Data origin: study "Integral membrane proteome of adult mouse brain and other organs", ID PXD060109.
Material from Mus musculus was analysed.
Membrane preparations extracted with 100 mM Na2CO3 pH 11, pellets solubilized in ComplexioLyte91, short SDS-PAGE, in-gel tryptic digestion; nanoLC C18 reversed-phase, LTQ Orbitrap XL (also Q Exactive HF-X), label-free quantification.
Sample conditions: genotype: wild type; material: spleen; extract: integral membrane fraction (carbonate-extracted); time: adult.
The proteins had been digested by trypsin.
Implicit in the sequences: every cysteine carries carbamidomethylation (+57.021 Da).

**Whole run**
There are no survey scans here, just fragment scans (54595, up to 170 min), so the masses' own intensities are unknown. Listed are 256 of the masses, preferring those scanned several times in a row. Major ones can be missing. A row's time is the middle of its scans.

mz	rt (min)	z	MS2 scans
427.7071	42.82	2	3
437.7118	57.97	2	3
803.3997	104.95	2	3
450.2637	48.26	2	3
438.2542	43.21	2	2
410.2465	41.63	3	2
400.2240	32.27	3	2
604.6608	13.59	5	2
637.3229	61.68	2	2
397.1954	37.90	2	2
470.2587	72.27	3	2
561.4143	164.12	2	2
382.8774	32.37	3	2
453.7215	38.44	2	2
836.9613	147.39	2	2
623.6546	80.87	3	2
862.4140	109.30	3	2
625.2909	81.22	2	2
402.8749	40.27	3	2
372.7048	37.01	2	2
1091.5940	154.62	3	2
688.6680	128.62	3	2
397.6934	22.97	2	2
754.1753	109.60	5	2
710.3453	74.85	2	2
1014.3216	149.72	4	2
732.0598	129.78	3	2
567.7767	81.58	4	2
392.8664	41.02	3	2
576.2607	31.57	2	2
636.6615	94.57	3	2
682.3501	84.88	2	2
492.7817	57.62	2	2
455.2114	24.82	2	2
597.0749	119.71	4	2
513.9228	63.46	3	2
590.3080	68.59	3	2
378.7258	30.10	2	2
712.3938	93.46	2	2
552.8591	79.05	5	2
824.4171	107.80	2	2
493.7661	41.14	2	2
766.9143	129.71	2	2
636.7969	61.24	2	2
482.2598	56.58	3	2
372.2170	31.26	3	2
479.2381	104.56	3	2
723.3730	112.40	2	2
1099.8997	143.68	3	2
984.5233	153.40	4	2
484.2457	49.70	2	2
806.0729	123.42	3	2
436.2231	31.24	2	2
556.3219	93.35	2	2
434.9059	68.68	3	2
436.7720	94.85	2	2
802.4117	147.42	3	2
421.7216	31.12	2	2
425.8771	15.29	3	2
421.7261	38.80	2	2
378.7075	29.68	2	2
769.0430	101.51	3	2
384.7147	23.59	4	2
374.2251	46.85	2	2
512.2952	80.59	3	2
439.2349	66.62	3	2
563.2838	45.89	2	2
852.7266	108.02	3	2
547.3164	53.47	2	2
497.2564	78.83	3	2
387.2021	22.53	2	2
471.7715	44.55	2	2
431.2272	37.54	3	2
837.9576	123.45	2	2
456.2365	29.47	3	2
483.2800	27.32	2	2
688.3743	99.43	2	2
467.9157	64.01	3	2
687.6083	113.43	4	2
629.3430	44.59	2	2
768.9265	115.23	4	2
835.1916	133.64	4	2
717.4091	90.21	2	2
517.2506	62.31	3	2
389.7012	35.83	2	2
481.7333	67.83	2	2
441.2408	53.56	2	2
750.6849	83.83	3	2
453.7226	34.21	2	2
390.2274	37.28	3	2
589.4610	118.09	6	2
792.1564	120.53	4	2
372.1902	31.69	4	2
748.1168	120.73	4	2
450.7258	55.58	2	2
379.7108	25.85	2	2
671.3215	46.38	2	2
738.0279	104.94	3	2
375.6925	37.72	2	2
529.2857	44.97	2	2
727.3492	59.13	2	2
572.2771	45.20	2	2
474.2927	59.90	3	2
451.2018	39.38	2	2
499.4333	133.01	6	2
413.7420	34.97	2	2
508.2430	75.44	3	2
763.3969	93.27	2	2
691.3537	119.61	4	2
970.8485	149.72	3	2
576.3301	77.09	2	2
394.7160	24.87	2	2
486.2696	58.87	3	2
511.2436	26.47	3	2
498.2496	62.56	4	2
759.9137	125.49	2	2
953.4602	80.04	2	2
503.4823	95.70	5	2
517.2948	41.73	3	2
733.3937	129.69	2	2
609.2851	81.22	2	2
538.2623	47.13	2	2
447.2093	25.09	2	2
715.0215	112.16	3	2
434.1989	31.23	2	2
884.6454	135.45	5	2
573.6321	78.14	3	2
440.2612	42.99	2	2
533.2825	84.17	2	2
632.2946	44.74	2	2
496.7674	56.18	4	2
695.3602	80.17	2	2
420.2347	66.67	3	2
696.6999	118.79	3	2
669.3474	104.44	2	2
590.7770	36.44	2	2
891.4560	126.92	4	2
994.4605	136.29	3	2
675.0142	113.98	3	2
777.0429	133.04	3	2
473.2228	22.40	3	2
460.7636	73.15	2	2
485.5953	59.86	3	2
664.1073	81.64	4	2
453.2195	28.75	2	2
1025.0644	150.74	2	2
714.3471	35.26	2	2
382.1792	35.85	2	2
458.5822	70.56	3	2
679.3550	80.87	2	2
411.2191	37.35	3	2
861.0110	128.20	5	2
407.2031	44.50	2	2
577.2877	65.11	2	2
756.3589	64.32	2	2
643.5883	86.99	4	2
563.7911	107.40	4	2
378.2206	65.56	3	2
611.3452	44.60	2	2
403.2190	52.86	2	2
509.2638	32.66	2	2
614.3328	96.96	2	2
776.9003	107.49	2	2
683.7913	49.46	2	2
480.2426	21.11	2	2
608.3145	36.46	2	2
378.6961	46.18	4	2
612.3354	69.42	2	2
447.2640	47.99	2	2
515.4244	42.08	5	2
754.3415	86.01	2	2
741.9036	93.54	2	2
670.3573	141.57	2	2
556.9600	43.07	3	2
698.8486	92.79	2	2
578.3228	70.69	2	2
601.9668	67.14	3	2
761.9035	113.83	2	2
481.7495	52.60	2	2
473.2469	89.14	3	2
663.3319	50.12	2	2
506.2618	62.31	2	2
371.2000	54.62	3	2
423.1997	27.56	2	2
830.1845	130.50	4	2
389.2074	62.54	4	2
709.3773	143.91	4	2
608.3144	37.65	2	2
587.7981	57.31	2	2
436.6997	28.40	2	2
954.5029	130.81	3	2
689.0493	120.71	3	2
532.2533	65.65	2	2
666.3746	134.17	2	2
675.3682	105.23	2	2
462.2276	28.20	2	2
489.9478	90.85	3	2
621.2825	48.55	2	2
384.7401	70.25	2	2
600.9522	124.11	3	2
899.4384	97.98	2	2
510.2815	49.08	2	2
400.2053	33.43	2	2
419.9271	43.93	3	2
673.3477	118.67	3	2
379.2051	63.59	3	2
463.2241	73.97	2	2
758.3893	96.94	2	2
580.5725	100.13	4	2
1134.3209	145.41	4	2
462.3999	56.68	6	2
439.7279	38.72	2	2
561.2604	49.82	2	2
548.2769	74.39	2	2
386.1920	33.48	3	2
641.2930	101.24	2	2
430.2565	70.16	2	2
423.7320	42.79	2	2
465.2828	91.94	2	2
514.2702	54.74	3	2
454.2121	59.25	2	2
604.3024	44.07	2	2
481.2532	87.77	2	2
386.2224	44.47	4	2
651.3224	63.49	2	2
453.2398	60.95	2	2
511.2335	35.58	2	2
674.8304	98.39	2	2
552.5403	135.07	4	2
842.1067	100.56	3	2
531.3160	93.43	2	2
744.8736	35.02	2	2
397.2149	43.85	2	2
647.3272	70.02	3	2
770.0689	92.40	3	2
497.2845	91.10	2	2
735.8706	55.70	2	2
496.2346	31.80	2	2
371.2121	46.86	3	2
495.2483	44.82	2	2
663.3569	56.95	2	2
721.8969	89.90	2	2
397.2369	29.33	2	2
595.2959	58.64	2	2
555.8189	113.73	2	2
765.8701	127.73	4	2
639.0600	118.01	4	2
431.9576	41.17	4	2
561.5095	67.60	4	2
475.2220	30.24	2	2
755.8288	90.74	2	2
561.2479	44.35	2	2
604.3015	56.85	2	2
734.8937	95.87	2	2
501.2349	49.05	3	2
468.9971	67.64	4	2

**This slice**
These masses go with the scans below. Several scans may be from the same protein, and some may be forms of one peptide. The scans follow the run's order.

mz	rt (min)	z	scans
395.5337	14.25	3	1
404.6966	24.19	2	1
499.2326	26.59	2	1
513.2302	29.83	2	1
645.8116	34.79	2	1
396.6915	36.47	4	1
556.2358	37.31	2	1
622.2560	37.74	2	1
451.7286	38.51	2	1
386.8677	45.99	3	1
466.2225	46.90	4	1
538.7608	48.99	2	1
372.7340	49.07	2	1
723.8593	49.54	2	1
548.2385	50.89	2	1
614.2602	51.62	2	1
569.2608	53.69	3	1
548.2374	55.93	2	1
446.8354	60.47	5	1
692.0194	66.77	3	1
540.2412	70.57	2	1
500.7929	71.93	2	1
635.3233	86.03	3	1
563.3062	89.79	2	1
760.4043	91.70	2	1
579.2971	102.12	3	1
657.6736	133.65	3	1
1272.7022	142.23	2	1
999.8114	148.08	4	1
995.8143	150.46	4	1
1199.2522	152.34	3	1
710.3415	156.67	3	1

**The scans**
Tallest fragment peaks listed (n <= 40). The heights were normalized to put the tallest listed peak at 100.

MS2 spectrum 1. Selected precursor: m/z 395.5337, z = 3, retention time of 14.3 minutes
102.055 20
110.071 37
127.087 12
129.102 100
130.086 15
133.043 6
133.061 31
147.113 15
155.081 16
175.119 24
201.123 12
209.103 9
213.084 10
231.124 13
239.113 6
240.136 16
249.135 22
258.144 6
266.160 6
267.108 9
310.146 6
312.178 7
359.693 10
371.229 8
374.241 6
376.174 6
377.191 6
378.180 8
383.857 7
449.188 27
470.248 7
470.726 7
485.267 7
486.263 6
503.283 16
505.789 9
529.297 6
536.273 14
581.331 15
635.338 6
Peaks accounted for:
ion	m/z
y1 +N	133.061
y3 +KL	374.241
y4 +E	503.283
b2 +KH	266.160
y4-H2O	485.267
y4-NH3	486.263
b2-NH3	249.135
b3-H2O	377.191
b3-NH3	378.180
EKL internal	371.229
E immonium	102.055
H immonium	110.071
Peptide call: KHEEGTEKLN
Reliability: 90%

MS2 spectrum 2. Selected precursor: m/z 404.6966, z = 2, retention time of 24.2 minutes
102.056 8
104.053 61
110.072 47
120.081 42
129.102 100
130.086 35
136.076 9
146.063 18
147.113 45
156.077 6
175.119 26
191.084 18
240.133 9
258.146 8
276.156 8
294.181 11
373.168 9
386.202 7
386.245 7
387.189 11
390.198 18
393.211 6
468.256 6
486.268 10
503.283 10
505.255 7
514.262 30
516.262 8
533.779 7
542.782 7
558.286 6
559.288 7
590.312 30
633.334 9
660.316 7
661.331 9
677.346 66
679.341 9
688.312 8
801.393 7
Peaks accounted for:
ion	m/z
y1 +K	147.113
y2 +E	276.156
y3 +N	390.198
y4 +L	503.283
y5 +S	590.312
y6 +S	677.346
y1-H2O	129.102
y1-NH3	130.086
y2-H2O	258.146
y3-NH3	373.168
y6-NH3	660.316
a2	191.084
E immonium	102.056
M immonium	104.053
Peptide call: MSSLNEK
Reliability: 99%

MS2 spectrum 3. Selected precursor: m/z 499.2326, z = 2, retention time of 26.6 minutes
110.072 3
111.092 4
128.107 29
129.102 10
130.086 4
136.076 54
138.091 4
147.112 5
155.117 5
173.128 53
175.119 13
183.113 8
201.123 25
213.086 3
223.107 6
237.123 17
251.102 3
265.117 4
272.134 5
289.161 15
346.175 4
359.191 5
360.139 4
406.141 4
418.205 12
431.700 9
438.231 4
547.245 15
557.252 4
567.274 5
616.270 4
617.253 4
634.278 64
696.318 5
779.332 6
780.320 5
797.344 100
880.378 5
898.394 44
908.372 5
Peaks accounted for:
ion	m/z
y1 +R	175.119
y2 +N	289.161
y3 +E	418.205
y4 +E	547.245
y5 +S	634.278
y6 +Y	797.344
y7 +T	898.394
b2 +VT	201.123
y2-NH3	272.134
y5-H2O	616.270
y5-NH3	617.253
y6-H2O	779.332
y6-NH3	780.320
y7-H2O	880.378
b2-H2O	183.113
b3-H2O	346.175
a2	173.128
YS-CO internal	223.107
TY-CO internal	237.123
YS internal	251.102
TY internal	265.117
Y immonium	136.076
Peptide call: VTYSEENR
Reliability: 99%

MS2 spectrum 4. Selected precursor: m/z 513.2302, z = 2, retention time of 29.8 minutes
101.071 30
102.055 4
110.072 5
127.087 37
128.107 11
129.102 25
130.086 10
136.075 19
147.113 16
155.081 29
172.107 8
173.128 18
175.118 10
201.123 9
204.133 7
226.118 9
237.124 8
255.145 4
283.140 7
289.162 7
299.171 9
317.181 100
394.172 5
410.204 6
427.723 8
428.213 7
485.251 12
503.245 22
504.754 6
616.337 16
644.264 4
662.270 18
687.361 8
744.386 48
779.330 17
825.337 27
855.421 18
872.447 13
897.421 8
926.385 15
Relative to scan 3, this peptide measures about 28.00 Da heavier. Shared peaks include scan 3's b2, y1 and y2. Moved by the same mass: scan 3's y5 to 662.270, y6 to 825.337, y7 to 926.385.
Peaks accounted for:
ion	m/z
y1 +R	175.118
y2 +N	289.162
y5 +S(fo)EE	662.270
y6 +Y	825.337
y7 +T	926.385
b2 +VT	201.123
y5-H2O	644.264
a2	173.128
E immonium	102.055
Y immonium	136.075
Peptide call: VTYS(fo)EENR
Reliability: 85%

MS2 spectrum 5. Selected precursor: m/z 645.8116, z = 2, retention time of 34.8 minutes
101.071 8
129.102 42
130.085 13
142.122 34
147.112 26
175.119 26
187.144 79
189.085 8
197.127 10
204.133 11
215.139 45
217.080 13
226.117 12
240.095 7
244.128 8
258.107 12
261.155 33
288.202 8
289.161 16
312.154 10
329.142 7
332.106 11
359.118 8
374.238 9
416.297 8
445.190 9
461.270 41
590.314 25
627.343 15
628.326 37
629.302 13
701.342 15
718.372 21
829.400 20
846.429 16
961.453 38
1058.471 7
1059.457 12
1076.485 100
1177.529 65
Peaks accounted for:
ion	m/z
y1 +K	147.112
y2 +N	261.155
y3 +L	374.238
y4 +S	461.270
y5 +E	590.314
y6 +Q	718.372
y7 +Q	846.429
y8 +D	961.453
y9 +D	1076.485
y10 +T	1177.529
b2 +IT	215.139
b4 +DD	445.190
y1-H2O	129.102
y1-NH3	130.085
y2-NH3	244.128
y6-NH3	701.342
y7-NH3	829.400
y9-H2O	1058.471
y9-NH3	1059.457
b2-H2O	197.127
b3-H2O	312.154
a2	187.144
TD-CO internal	189.085
TD internal	217.080
QE-H2O internal	240.095
QE internal	258.107
TDD internal	332.106
DDQ internal	359.118
Q immonium	101.071
Peptide call: ITDDQQESLNK
Reliability: 99%

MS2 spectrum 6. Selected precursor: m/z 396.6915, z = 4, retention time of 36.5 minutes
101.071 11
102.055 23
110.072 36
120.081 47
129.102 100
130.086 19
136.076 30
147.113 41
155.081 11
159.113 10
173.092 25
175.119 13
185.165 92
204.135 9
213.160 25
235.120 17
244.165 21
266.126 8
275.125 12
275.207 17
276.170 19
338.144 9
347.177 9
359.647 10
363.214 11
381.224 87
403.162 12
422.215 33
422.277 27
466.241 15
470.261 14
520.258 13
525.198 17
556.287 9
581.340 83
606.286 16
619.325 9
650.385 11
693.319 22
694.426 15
Peaks accounted for:
ion	m/z
y1 +K	147.113
y2 +K	275.207
y3 +F	422.277
y5 +DL	650.385
b3 +AEH	338.144
b6++ +HQD	359.647
b7++ +S	403.162
b9++ +ED	525.198
y1-H2O	129.102
y1-NH3	130.086
a2	173.092
Q immonium	101.071
E immonium	102.055
H immonium	110.072
F immonium	120.081
Peptide call: AEHHQDSEDLFKK
Reliability: 99%

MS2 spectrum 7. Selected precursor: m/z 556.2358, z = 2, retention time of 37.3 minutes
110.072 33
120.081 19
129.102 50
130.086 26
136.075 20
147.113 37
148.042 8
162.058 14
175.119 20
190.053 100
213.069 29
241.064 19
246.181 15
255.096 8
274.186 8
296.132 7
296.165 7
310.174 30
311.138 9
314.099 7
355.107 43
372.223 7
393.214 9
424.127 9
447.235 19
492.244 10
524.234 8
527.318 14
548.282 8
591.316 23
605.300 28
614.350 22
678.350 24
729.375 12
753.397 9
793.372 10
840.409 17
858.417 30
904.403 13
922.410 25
Peaks accounted for:
ion	m/z
y1 +K	147.113
y2 +V	246.181
y3 +M(ox)	393.214
y5 +PT	591.316
y5++	296.165
y6 +S	678.350
y7 +D	793.372
y8 +E	922.410
b1 +(ac)-M(ox)	190.053
y1-H2O	129.102
y1-NH3	130.086
y5-CH4SO	527.318
y6-CH4SO	614.350
y7-CH4SO	729.375
y8-CH4SO	858.417
y8-H2O	904.403
b2-CH4SO	255.096
a1	162.058
precursor-CH4SO++	524.234
Peptide call: (ac)-M(ox)EDSPTM(ox)VK
Reliability: 99%

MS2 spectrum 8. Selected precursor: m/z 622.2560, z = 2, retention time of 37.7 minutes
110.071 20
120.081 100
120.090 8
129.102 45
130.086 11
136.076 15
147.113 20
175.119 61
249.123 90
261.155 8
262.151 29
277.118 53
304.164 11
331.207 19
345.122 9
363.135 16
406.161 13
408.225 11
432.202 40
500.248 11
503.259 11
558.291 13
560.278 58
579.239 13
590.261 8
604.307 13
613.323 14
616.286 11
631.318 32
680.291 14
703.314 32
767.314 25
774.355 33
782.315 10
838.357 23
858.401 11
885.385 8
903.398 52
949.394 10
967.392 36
Peaks accounted for:
ion	m/z
y1 +R	175.119
y3 +PC	432.202
y4 +M(ox)	579.239
y5 +T	680.291
y6 +S	767.314
y7 +A	838.357
y8 +E	967.392
b2 +FE	277.118
b3 +E	406.161
y5-CH4SO	616.286
y6-CH4SO	703.314
y7-CH4SO	774.355
y8-CH4SO	903.398
y8-H2O	949.394
a2	249.123
precursor-CH4SO++	590.261
F immonium	120.081
Peptide call: FEEASTM(ox)PCR
Reliability: 99%

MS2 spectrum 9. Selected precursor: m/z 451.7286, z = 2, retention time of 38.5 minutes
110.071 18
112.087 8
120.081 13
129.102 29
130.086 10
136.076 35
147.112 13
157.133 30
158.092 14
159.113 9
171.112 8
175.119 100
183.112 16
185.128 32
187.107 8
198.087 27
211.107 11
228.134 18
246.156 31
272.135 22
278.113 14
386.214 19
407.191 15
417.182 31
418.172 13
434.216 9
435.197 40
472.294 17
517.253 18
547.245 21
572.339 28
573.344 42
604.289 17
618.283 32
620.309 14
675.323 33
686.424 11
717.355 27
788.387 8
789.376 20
Peaks accounted for:
ion	m/z
y1 +R	175.119
y4 +GPG	386.214
y6 +SM	604.289
y7 +A	675.323
y8 +N	789.376
b2 +LN	228.134
b5 +ASM	517.253
y1-NH3	158.092
b2-NH3	211.107
R-NH3 immonium	112.087
Peptide call: LNASMGPGR
Reliability: 99%

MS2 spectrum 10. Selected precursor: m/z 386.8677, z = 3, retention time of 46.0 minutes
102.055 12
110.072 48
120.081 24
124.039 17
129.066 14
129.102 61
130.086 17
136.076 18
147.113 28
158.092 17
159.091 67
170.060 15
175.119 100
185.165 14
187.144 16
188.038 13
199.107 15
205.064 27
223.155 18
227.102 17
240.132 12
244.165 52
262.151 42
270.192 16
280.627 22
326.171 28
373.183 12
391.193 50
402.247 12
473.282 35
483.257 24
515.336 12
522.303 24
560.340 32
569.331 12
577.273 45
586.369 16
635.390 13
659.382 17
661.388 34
Peaks accounted for:
ion	m/z
y1 +R	175.119
y2 +S	262.151
y3 +E	391.193
y4 +W	577.273
b4	483.257
y1-NH3	158.092
y3-H2O	373.183
y4-NH3++	280.627
b2-NH3	240.132
b2-H2O++	120.081
PEV internal	326.171
E immonium	102.055
W immonium	159.091
Peptide call: KQPEVWESR
Reliability: 99%

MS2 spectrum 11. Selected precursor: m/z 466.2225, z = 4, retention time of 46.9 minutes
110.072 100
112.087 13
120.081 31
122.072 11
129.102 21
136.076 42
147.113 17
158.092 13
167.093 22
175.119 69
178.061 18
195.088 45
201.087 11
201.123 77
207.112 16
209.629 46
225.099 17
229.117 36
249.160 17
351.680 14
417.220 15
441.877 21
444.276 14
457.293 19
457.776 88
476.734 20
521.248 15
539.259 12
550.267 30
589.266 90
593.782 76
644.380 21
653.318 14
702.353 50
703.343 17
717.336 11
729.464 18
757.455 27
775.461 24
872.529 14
Peaks accounted for:
ion	m/z
y1 +R	175.119
y3++ +SR	209.629
y8++	476.734
y9++ +F	550.267
y10++ +S	593.782
y11+++ +H	441.877
b2 +GH	195.088
b6	539.259
y1-NH3	158.092
y6-NH3	717.336
y12-NH3++	703.343
b6-H2O	521.248
a2	167.093
HS internal	225.099
H immonium	110.072
R-NH3 immonium	112.087
F immonium	120.081
Peptide call: GHSASVHSFAFSNDSRR
Reliability: 90%

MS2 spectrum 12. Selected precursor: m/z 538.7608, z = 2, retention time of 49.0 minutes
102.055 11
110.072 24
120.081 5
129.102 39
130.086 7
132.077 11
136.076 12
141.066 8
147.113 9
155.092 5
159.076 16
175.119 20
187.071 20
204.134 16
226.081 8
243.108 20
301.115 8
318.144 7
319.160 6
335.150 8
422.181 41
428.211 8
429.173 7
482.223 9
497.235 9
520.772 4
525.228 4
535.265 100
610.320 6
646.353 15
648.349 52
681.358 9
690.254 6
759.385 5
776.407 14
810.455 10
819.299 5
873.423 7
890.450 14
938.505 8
Peaks accounted for:
ion	m/z
y1 +R	175.119
y2 +C	335.150
y3 +S	422.181
y4 +L	535.265
y5 +I	648.349
y6 +Q	776.407
y7 +N	890.450
b2 +GE	187.071
b3 +N	301.115
b4 +Q	429.173
y6-NH3	759.385
y7-NH3	873.423
b5-NH3	525.228
a2	159.076
NQ internal	243.108
E immonium	102.055
Peptide call: GENQILSCR
Reliability: 99%

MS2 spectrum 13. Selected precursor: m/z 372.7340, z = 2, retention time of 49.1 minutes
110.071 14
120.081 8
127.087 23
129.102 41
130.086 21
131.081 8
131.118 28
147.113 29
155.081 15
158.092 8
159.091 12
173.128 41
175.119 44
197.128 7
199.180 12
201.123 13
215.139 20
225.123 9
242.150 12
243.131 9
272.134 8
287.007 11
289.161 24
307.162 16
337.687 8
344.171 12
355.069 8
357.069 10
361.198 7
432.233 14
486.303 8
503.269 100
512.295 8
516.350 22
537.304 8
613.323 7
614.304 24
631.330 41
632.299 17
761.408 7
Peaks accounted for:
ion	m/z
y1 +K	147.113
b2 +TL	215.139
y1-H2O	129.102
y1-NH3	130.086
b2-H2O	197.128
Peptide call: TLASPKK
Reliability: 40%
Close rivals: (fo)-SLGALKK 10%
Another sequence also explains some of the peaks.

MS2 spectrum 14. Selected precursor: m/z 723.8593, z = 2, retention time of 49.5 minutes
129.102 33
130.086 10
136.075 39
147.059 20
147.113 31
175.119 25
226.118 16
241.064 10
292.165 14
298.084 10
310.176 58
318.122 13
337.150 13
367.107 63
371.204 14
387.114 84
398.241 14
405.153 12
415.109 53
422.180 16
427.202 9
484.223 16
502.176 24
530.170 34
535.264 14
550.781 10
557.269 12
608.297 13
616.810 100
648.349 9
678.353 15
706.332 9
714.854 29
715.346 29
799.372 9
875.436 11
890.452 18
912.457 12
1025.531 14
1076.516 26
Relative to scan 12, the neutral mass is about 370.20 Da heavier. Recurring here: that scan's y1, y3, y4, y5 and y7. Moved by the same mass: scan 12's b2 to 557.269 (b5 here), b4 to 799.372 (b7 here).
Peaks accounted for:
ion	m/z
y1 +R	175.119
y3 +SC	422.180
y4 +L	535.264
y5 +I	648.349
y7 +NQ	890.452
y9 +GE	1076.516
y10++ +R	616.810
b3 +VDR	371.204
b5 +GE	557.269
b7 +NQ	799.372
b8 +I	912.457
b9 +L	1025.531
y2-NH3	318.122
y3-NH3	405.153
y10-NH3++	608.297
precursor-H2O++	714.854
precursor-NH3++	715.346
Peptide call: VDRGENQILSCR
Reliability: 99%

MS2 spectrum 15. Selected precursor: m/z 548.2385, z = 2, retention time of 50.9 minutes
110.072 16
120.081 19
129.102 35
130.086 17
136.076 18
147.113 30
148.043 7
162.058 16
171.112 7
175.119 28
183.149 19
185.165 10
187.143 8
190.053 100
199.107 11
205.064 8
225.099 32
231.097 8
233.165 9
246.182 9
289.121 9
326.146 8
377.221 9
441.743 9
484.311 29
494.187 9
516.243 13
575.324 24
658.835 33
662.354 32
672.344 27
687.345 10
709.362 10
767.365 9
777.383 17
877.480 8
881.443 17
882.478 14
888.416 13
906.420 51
Against scan 7, the neutral mass is about 15.99 Da lighter. Recurring here: that scan's b1, y1 and y2. Moved by the same mass: scan 7's y3 to 377.221, y5 to 575.324, y6 to 662.354, y7 to 777.383, y8 to 906.420.
Peaks accounted for:
ion	m/z
y1 +K	147.113
y2 +V	246.182
y3 +M	377.221
y5 +PT	575.324
y6 +S	662.354
y7 +D	777.383
y8 +E	906.420
b1 +(ac)-M(ox)	190.053
y1-H2O	129.102
y1-NH3	130.086
y8-H2O	888.416
a1	162.058
precursor-CH4SO++	516.243
PT-CO internal	171.112
PT internal	199.107
Peptide call: (ac)-M(ox)EDSPTMVK
Reliability: 99%

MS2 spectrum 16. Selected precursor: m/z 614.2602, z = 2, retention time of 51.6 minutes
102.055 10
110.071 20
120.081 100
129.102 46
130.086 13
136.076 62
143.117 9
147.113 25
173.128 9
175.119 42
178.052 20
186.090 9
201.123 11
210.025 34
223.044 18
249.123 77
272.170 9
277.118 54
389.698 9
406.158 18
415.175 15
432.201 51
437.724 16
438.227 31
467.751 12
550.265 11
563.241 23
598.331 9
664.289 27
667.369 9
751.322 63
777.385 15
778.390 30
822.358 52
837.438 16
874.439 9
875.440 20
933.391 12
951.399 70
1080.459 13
Compared with scan 8, the neutral mass is about 15.99 Da lighter. The peaks in common include that scan's b2, b3, y1 and y3. Moved by the same mass: scan 8's y4 to 563.241, y5 to 664.289, y6 to 751.322, y7 to 822.358, y8 to 951.399.
Peaks accounted for:
ion	m/z
y1 +R	175.119
y3 +PC	432.201
y4 +M	563.241
y5 +T	664.289
y6 +S	751.322
y7 +A	822.358
y8 +E	951.399
b2 +FE	277.118
b3 +E	406.158
y3-NH3	415.175
y8-H2O	933.391
a2	249.123
E immonium	102.055
F immonium	120.081
Peptide call: FEEASTMPCR
Reliability: 99%

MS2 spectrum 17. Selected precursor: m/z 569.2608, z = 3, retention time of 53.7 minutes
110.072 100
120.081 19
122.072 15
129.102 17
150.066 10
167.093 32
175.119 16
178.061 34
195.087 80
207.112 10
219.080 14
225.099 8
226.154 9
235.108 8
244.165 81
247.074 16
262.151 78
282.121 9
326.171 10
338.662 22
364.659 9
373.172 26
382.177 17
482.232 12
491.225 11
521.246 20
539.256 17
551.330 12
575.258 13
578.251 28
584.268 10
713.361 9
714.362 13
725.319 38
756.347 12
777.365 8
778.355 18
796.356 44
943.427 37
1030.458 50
Compared with scan 11, this peptide measures about 156.10 Da lighter. Shared peaks include that scan's b2, b6 and y1.
Peaks accounted for:
ion	m/z
y1 +R	175.119
y2 +S	262.151
y4 +ND	491.225
y5 +S	578.251
y6 +F	725.319
y7 +A	796.356
y8 +F	943.427
y9 +S	1030.458
y10++ +H	584.268
y14++	756.347
b2 +GH	195.087
b3 +S	282.121
b6 +ASV	539.256
b7++ +H	338.662
b8++ +S	382.177
y7-H2O	778.355
y10-H2O++	575.258
b6-H2O	521.246
b8-H2O++	373.172
a2	167.093
SF-CO internal	207.112
HS internal	225.099
SF internal	235.108
H immonium	110.072
F immonium	120.081
Peptide call: GHSASVHSFAFSNDSR
Reliability: 99%

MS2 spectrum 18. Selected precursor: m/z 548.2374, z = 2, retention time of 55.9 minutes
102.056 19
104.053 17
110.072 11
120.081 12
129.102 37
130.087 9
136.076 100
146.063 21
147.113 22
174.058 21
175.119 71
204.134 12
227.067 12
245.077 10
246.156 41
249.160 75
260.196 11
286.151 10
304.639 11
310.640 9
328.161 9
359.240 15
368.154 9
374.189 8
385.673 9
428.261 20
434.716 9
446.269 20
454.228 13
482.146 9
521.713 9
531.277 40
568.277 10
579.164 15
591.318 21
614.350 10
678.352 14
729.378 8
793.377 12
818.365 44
Compared with scan 7, this peptide measures about 16.00 Da lighter. The peaks in common include scan 7's y1, y5, y6 and y7. Shifted by that mass: scan 7's b1 to 174.058.
Peaks accounted for:
ion	m/z
y1 +K	147.113
y5	591.318
y6 +S	678.352
y7 +D	793.377
b1 +(ac)-M	174.058
y1-H2O	129.102
y1-NH3	130.087
y6-CH4SO	614.350
y7-CH4SO	729.378
a1	146.063
E immonium	102.056
M immonium	104.053
Peptide call: (ac)-MEDSPTM(ox)VK
Reliability: 99%

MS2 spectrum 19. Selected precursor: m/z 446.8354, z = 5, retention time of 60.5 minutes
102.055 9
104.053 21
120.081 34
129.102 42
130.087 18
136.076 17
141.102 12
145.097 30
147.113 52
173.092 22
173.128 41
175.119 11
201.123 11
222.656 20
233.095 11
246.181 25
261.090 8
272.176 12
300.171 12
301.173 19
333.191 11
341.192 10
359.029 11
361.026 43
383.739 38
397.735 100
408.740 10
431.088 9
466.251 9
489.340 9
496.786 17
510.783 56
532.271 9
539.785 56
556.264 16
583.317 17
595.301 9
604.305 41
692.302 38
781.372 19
Peaks accounted for:
ion	m/z
y1 +K	147.113
y2 +V	246.181
y9++	556.264
b3 +RSP	341.192
b7++	397.735
b9++ +PE	510.783
y1-H2O	129.102
y1-NH3	130.087
E immonium	102.055
Y immonium	136.076
Peptide call: RSPSRPLPEVTDEYKNDVK
Reliability: 90%

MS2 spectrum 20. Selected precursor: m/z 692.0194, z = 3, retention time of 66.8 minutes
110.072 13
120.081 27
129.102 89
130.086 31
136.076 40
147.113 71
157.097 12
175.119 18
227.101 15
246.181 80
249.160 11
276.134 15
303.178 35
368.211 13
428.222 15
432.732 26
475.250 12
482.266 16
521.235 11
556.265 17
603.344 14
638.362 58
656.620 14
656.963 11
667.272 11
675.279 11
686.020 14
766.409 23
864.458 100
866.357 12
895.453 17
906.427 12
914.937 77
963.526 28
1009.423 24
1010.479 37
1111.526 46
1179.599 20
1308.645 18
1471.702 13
Against scan 19, the neutral mass is about 156.10 Da lighter. Recurring here: scan 19's y1, y2 and y9++. Moved by the same mass, divided by the ion's charge: that scan's b9++ to 432.732 (b8++ here).
Peaks accounted for:
ion	m/z
y1 +K	147.113
y2 +V	246.181
y4 +ND	475.250
y5 +K	603.344
y6 +Y	766.409
y7 +E	895.453
y8 +D	1010.479
y9 +T	1111.526
y9++	556.265
b4	428.222
b6 +PL	638.362
b7++ +P	368.211
b8 +E	864.458
b8++	432.732
b9 +V	963.526
b9++	482.266
b11 +TD	1179.599
b12 +E	1308.645
b13 +Y	1471.702
b16++ +KND	914.937
y1-H2O	129.102
y1-NH3	130.086
b16-NH3++	906.427
a2	157.097
precursor-H2O+++	686.020
PE internal	227.101
YKND internal	521.235
Y immonium	136.076
Peptide call: SPSRPLPEVTDEYKNDVK
Reliability: 99%

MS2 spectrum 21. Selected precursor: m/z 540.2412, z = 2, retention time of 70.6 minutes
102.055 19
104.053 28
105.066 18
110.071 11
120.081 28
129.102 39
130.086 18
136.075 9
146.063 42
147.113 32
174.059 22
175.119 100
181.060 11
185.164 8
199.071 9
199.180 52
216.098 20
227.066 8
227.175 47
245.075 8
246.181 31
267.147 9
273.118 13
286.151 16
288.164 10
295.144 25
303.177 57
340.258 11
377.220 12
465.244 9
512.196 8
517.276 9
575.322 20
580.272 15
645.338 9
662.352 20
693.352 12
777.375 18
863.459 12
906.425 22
Relative to scan 18, the neutral mass is about 15.99 Da lighter. Shared peaks include that scan's b1 and y1. Shifted by that mass: that scan's y5 to 575.322, y6 to 662.352, y7 to 777.375.
Peaks accounted for:
ion	m/z
y1 +K	147.113
y2 +V	246.181
y3 +M	377.220
y5 +PT	575.322
y5++	288.164
y6 +S	662.352
y7 +D	777.375
y8 +E	906.425
b1 +(ac)-M	174.059
y1-H2O	129.102
y1-NH3	130.086
a1	146.063
E immonium	102.055
M immonium	104.053
Peptide call: (ac)-MEDSPTMVK
Reliability: 99%

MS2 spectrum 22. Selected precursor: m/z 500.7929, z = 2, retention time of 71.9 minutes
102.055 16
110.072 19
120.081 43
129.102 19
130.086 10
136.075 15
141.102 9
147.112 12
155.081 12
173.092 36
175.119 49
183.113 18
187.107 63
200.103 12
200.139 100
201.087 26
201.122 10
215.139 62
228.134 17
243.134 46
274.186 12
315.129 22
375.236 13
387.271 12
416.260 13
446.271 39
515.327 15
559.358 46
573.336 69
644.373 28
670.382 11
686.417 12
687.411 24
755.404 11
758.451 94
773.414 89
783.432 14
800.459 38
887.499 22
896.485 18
Peaks accounted for:
ion	m/z
y1 +R	175.119
y3 +SL	375.236
y4 +A	446.271
y5 +L	559.358
y6 +Q	687.411
y7 +A	758.451
y8 +E	887.499
b2 +LE	243.134
y6-NH3	670.382
a2	215.139
E immonium	102.055
Peptide call: LEAQLASLR
Reliability: 99%
Likely also present: AENLGEVLR (2+), giving b2 201.087, b3 315.129, y3 387.271, y5 573.336, y6 686.417, y7 800.459

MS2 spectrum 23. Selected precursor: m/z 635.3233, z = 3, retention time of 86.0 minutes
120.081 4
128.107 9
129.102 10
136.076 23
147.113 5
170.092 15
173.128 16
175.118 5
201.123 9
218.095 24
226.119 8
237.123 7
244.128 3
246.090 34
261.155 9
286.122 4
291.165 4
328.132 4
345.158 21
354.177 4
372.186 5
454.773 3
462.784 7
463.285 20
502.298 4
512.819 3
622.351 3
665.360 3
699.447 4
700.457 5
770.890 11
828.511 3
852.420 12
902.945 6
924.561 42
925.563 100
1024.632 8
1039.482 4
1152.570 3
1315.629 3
Peaks accounted for:
ion	m/z
y1 +K	147.113
y2 +N	261.155
y4 +LQ	502.298
y5 +Y	665.360
y12++	770.890
y13++ +Y	852.420
y14++ +T	902.945
b2 +VT	201.123
y1-H2O	129.102
y2-NH3	244.128
y3-NH3	372.186
a2	173.128
F immonium	120.081
Y immonium	136.076
Peptide call: VTYSEENRIFYLQNK
Reliability: 99%

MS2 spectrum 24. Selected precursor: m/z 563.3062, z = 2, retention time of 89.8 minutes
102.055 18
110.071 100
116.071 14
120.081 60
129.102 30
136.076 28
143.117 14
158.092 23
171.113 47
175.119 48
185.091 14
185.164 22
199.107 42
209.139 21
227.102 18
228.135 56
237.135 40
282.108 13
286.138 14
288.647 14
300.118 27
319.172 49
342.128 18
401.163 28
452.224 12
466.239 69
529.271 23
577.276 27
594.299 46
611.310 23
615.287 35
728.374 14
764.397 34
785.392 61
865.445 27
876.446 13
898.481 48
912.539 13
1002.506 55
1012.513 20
Peaks accounted for:
ion	m/z
y1 +R	175.119
y3 +YN	452.224
y4 +Y	615.287
y5 +I	728.374
y6 +G	785.392
y7 +L	898.481
y8 +N	1012.513
b2 +IN	228.135
y1-NH3	158.092
Y immonium	136.076
Peptide call: INLGIYYNR
Reliability: 99%

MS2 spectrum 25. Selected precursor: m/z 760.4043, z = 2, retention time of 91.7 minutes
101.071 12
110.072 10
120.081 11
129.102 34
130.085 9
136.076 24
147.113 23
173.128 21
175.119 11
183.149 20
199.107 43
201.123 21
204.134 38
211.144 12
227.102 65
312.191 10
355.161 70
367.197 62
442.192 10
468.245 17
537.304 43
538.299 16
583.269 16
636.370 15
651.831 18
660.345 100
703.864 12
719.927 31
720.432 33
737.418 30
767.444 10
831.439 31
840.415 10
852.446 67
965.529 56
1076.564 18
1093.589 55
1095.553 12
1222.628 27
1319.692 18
Peaks accounted for:
ion	m/z
y1 +K	147.113
y2 +G	204.134
y3 +Y	367.197
y5 +GI	537.304
y6 +V	636.370
y7 +T	737.418
y8 +D	852.446
y9 +I	965.529
y10 +Q	1093.589
y11 +E	1222.628
y12 +P	1319.692
y12++	660.345
y13++ +S	703.864
b2 +IS	201.123
y1-H2O	129.102
y1-NH3	130.085
y10-NH3	1076.564
y12-NH3++	651.831
a2	173.128
PE-CO internal	199.107
PE internal	227.102
PEQ internal	355.161
SPEQ internal	442.192
PEQI internal	468.245
PEQID internal	583.269
Q immonium	101.071
Y immonium	136.076
Peptide call: ISPEQIDTVGIYGK
Reliability: 99%

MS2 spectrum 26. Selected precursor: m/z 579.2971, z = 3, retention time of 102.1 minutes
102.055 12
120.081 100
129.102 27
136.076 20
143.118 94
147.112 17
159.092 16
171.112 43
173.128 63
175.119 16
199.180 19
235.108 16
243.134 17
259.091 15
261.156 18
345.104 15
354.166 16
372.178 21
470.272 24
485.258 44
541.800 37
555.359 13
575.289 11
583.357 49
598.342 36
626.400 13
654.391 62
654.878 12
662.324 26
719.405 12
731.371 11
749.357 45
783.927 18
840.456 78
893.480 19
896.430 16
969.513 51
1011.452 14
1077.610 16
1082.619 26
Peaks accounted for:
ion	m/z
y1 +K	147.112
y4 +NWQ	575.289
y5 +S	662.324
y6 +S	749.357
y7 +F	896.430
y8 +D	1011.452
b4	470.272
b5 +L	583.357
b6 +A	654.391
b8 +AD	840.456
y1-H2O	129.102
b9-H2O	969.513
b9-H2O++	485.258
a5	555.359
a6	626.400
FS internal	235.108
LE internal	243.134
E immonium	102.055
F immonium	120.081
W immonium	159.092
Peptide call: RLEALAADFSSNWQK
Reliability: 99%

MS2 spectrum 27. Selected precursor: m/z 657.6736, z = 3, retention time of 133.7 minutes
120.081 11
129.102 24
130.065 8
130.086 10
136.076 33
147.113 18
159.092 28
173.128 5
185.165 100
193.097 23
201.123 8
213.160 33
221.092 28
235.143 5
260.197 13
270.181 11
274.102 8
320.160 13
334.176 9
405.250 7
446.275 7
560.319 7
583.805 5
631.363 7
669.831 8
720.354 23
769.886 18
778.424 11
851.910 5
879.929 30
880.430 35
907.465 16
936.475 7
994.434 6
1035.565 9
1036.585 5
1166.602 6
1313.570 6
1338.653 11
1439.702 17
Peaks accounted for:
ion	m/z
y1 +K	147.113
y2 +L	260.197
y3 +W	446.275
y4 +N	560.319
y6 +FA	778.424
y7 +E	907.465
y8 +K	1035.565
y9 +M	1166.602
y9++	583.805
y11 +GD	1338.653
y11++	669.831
y12 +T	1439.702
y12++	720.354
y13++ +V	769.886
y15++ +GY	879.929
y16++ +L	936.475
b2 +VL	213.160
b3 +G	270.181
y1-H2O	129.102
y1-NH3	130.086
a2	185.165
VT-CO internal	173.128
GY-CO internal	193.097
VT internal	201.123
GY internal	221.092
TGD internal	274.102
GYV internal	320.160
LGY internal	334.176
F immonium	120.081
Y immonium	136.076
W immonium	159.092
y15++ isotope	880.430
Peptide call: VLGYVTGDMKEFANWLK
Reliability: 99%

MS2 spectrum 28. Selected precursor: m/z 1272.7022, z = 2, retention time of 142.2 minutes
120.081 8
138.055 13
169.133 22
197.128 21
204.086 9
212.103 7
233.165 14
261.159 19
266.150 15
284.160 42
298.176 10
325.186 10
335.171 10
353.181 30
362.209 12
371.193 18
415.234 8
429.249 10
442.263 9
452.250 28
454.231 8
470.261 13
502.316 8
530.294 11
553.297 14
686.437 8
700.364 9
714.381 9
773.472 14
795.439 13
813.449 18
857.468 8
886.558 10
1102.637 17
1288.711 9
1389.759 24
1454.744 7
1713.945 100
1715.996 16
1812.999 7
Peaks accounted for:
ion	m/z
y4	502.316
y6 +AL	686.437
y7 +S	773.472
y8 +L	886.558
y10 +SE	1102.637
y11 +W	1288.711
y12 +T	1389.759
y15 +PNI	1713.945
y15++	857.468
y16 +V	1812.999
b2 +LF	261.159
b3 +T	362.209
b7-H2O	714.381
b8-H2O	813.449
a2	233.165
PV-CO internal	169.133
PV internal	197.128
PN internal	212.103
PVS-H2O internal	266.150
PVS internal	284.160
TPV internal	298.176
PNI internal	325.186
PVSS internal	371.193
PVSSV internal	470.261
F immonium	120.081
Peptide call: LFTPVSSVPNITWSELSALELLK
Reliability: 99%

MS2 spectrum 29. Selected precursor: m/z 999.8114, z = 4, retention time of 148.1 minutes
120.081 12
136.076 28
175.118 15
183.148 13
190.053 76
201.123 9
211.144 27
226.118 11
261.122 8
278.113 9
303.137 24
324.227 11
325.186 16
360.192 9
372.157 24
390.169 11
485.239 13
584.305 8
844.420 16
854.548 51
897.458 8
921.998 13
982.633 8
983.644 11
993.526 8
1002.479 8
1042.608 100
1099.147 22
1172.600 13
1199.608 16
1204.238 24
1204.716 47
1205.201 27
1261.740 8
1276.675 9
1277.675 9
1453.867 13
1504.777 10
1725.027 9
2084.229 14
Peaks accounted for:
ion	m/z
y1 +R	175.118
y8	854.548
y9 +K	982.633
y13	1453.867
y16 +GTI	1725.027
y19 +PYV	2084.229
y19++	1042.608
y20++ +I	1099.147
b1 +(ac)-M(ox)	190.053
b2 +L	303.137
b3 +S	390.169
b7	844.420
b10 +QNI	1199.608
b3-H2O	372.157
b4-H2O	485.239
PI-CO internal	183.148
LS internal	201.123
PI internal	211.144
PY internal	261.122
YN internal	278.113
PII internal	324.227
NPI internal	325.186
PYV internal	360.192
Y immonium	136.076
Peptide call: (ac)-M(ox)LSLNNLQNIIYNPIIPYVGTITEQLKPGSLIVIR
Reliability: 90%

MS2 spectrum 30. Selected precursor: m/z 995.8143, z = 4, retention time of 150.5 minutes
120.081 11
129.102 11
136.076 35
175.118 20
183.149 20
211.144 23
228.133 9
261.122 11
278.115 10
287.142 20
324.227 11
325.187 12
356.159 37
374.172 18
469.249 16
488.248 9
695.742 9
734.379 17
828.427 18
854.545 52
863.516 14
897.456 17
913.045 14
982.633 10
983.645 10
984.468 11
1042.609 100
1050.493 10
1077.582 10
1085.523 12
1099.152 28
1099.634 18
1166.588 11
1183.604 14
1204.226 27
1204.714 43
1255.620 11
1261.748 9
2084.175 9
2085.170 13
Against scan 29, this peptide measures about 15.99 Da lighter. Shared peaks include scan 29's y1, y8, y9, y19++ and y20++. Shifted by that mass: that scan's b2 to 287.142, b3 to 374.172, b7 to 828.427, b10 to 1183.604.
Peaks accounted for:
ion	m/z
y1 +R	175.118
y8	854.545
y9 +K	982.633
y19	2084.175
y19++	1042.609
y20++ +I	1099.152
y22++ +PI	1204.226
b2 +(ac)-ML	287.142
b3 +S	374.172
b7	828.427
b10 +QNI	1183.604
b3-H2O	356.159
b4-H2O	469.249
b10-NH3	1166.588
PI-CO internal	183.149
PI internal	211.144
LN internal	228.133
PY internal	261.122
YN internal	278.115
PII internal	324.227
NPI internal	325.187
IYNP internal	488.248
Y immonium	136.076
y9 isotope	983.645
y19 isotope	2085.170
Peptide call: (ac)-MLSLNNLQNIIYNPIIPYVGTITEQLKPGSLIVIR
Reliability: 90%

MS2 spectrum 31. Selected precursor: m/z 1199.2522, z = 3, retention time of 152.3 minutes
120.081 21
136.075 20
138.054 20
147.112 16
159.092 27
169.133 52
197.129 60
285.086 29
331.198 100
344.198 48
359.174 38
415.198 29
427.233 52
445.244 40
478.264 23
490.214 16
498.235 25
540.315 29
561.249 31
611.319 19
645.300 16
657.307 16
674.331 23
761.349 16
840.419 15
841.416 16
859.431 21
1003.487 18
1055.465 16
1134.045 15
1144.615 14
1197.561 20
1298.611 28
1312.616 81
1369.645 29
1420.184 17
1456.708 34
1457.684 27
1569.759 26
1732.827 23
Peaks accounted for:
ion	m/z
y1 +K	147.112
y3 +PS	331.198
y4 +F	478.264
y7 +NTF	840.419
y8 +Y	1003.487
y10 +GH	1197.561
y11 +T	1298.611
y12 +A	1369.645
y14 +LS	1569.759
y15 +Y	1732.827
y23++	1312.616
b3 +WDL	415.198
b5 +PV	611.319
b7 +FT	859.431
b7-H2O	841.416
PV-CO internal	169.133
PV internal	197.129
PVF internal	344.198
PVFT internal	445.244
PFNMA internal	561.249
PFNMAL internal	674.331
F immonium	120.081
Y immonium	136.075
W immonium	159.092
Peptide call: WDLPVFTLPFNMALSMYLSATGHYNTFFPSK
Reliability: 99%

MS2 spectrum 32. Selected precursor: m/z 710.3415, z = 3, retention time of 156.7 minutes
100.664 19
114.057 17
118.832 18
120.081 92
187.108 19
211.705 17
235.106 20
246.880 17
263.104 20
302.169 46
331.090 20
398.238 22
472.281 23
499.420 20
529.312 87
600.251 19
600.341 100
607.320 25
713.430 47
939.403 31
Peaks accounted for: none made
Peptide call: no confident match

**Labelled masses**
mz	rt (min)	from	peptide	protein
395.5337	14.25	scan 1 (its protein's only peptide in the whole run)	KHEEGTEKLN	Evi2a (rests on one peptide)
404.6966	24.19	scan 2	MSSLNEK	Cmklr1
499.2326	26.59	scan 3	VTYSEENR	Slc14a1
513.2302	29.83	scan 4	VTYS(fo)EENR	Slc14a1
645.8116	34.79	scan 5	ITDDQQESLNK	Ssb
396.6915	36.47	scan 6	AEHHQDSEDLFKK	Sun2
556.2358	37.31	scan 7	(ac)-M(ox)EDSPTM(ox)VK	Slc14a1
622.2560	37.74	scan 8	FEEASTM(ox)PCR	Tbl2
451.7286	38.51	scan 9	LNASMGPGR	Lgals8
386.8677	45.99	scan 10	KQPEVWESR	Sun2
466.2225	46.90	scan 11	GHSASVHSFAFSNDSRR	Tbl2
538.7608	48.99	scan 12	GENQILSCR	Slc14a1
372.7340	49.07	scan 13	TLASPKK (only a guess)	-
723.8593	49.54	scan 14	VDRGENQILSCR	Slc14a1
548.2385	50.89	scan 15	(ac)-M(ox)EDSPTMVK	Slc14a1
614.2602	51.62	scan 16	FEEASTMPCR	Tbl2
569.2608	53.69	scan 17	GHSASVHSFAFSNDSR	Tbl2
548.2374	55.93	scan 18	(ac)-MEDSPTM(ox)VK	Slc14a1
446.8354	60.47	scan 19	RSPSRPLPEVTDEYKNDVK	Ssb
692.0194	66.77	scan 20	SPSRPLPEVTDEYKNDVK	Ssb
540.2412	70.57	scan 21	(ac)-MEDSPTMVK	Slc14a1
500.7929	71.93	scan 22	LEAQLASLR	Sun2
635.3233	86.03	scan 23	VTYSEENRIFYLQNK	Slc14a1
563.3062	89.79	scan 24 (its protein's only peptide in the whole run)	INLGIYYNR	Neu3 (rests on one peptide)
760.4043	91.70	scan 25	ISPEQIDTVGIYGK	Lgals8
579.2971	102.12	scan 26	RLEALAADFSSNWQK	Sun2
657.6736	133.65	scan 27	VLGYVTGDMKEFANWLK	Slc14a1
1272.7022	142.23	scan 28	LFTPVSSVPNITWSELSALELLK	Slc14a1
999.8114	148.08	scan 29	(ac)-M(ox)LSLNNLQNIIYNPIIPYVGTITEQLKPGSLIVIR	Lgals8
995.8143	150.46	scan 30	(ac)-MLSLNNLQNIIYNPIIPYVGTITEQLKPGSLIVIR	Lgals8
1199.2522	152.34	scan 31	WDLPVFTLPFNMALSMYLSATGHYNTFFPSK	Slc14a1
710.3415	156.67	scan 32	unknown	-

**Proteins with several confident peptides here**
- Scans 3, 4, 7, 12, 14, 15, 18, 21, 23, 27, 28 and 31: 8 peptides of Urea transporter 1 (Slc14a1, Q8VHL0). These scans cover residues 1-21, 29-45, 166-219 and 362-376 of its 384 residues.
- Scans 5, 19 and 20: 3 peptides of Lupus La protein homolog (Ssb, P32067). These scans cover residues 91-109 and 317-327 of its 415 residues.
- Scans 6, 10, 22 and 26: 4 peptides of SUN domain-containing protein 2 (Sun2, Q8BJS4). These scans cover residues 270-278, 300-314, 378-390 and 428-436 of its 731 residues.
- Scans 8, 11, 16 and 17: 3 peptides of Transducin beta-like protein 2 (Tbl2, Q9R099). These scans cover residues 273-289 and 322-331 of its 442 residues.
- Scans 9, 25, 29 and 30: 3 peptides of Galectin-8 (Lgals8, Q9JL15). These scans cover residues 1-35, 129-142 and 190-198 of its 316 residues.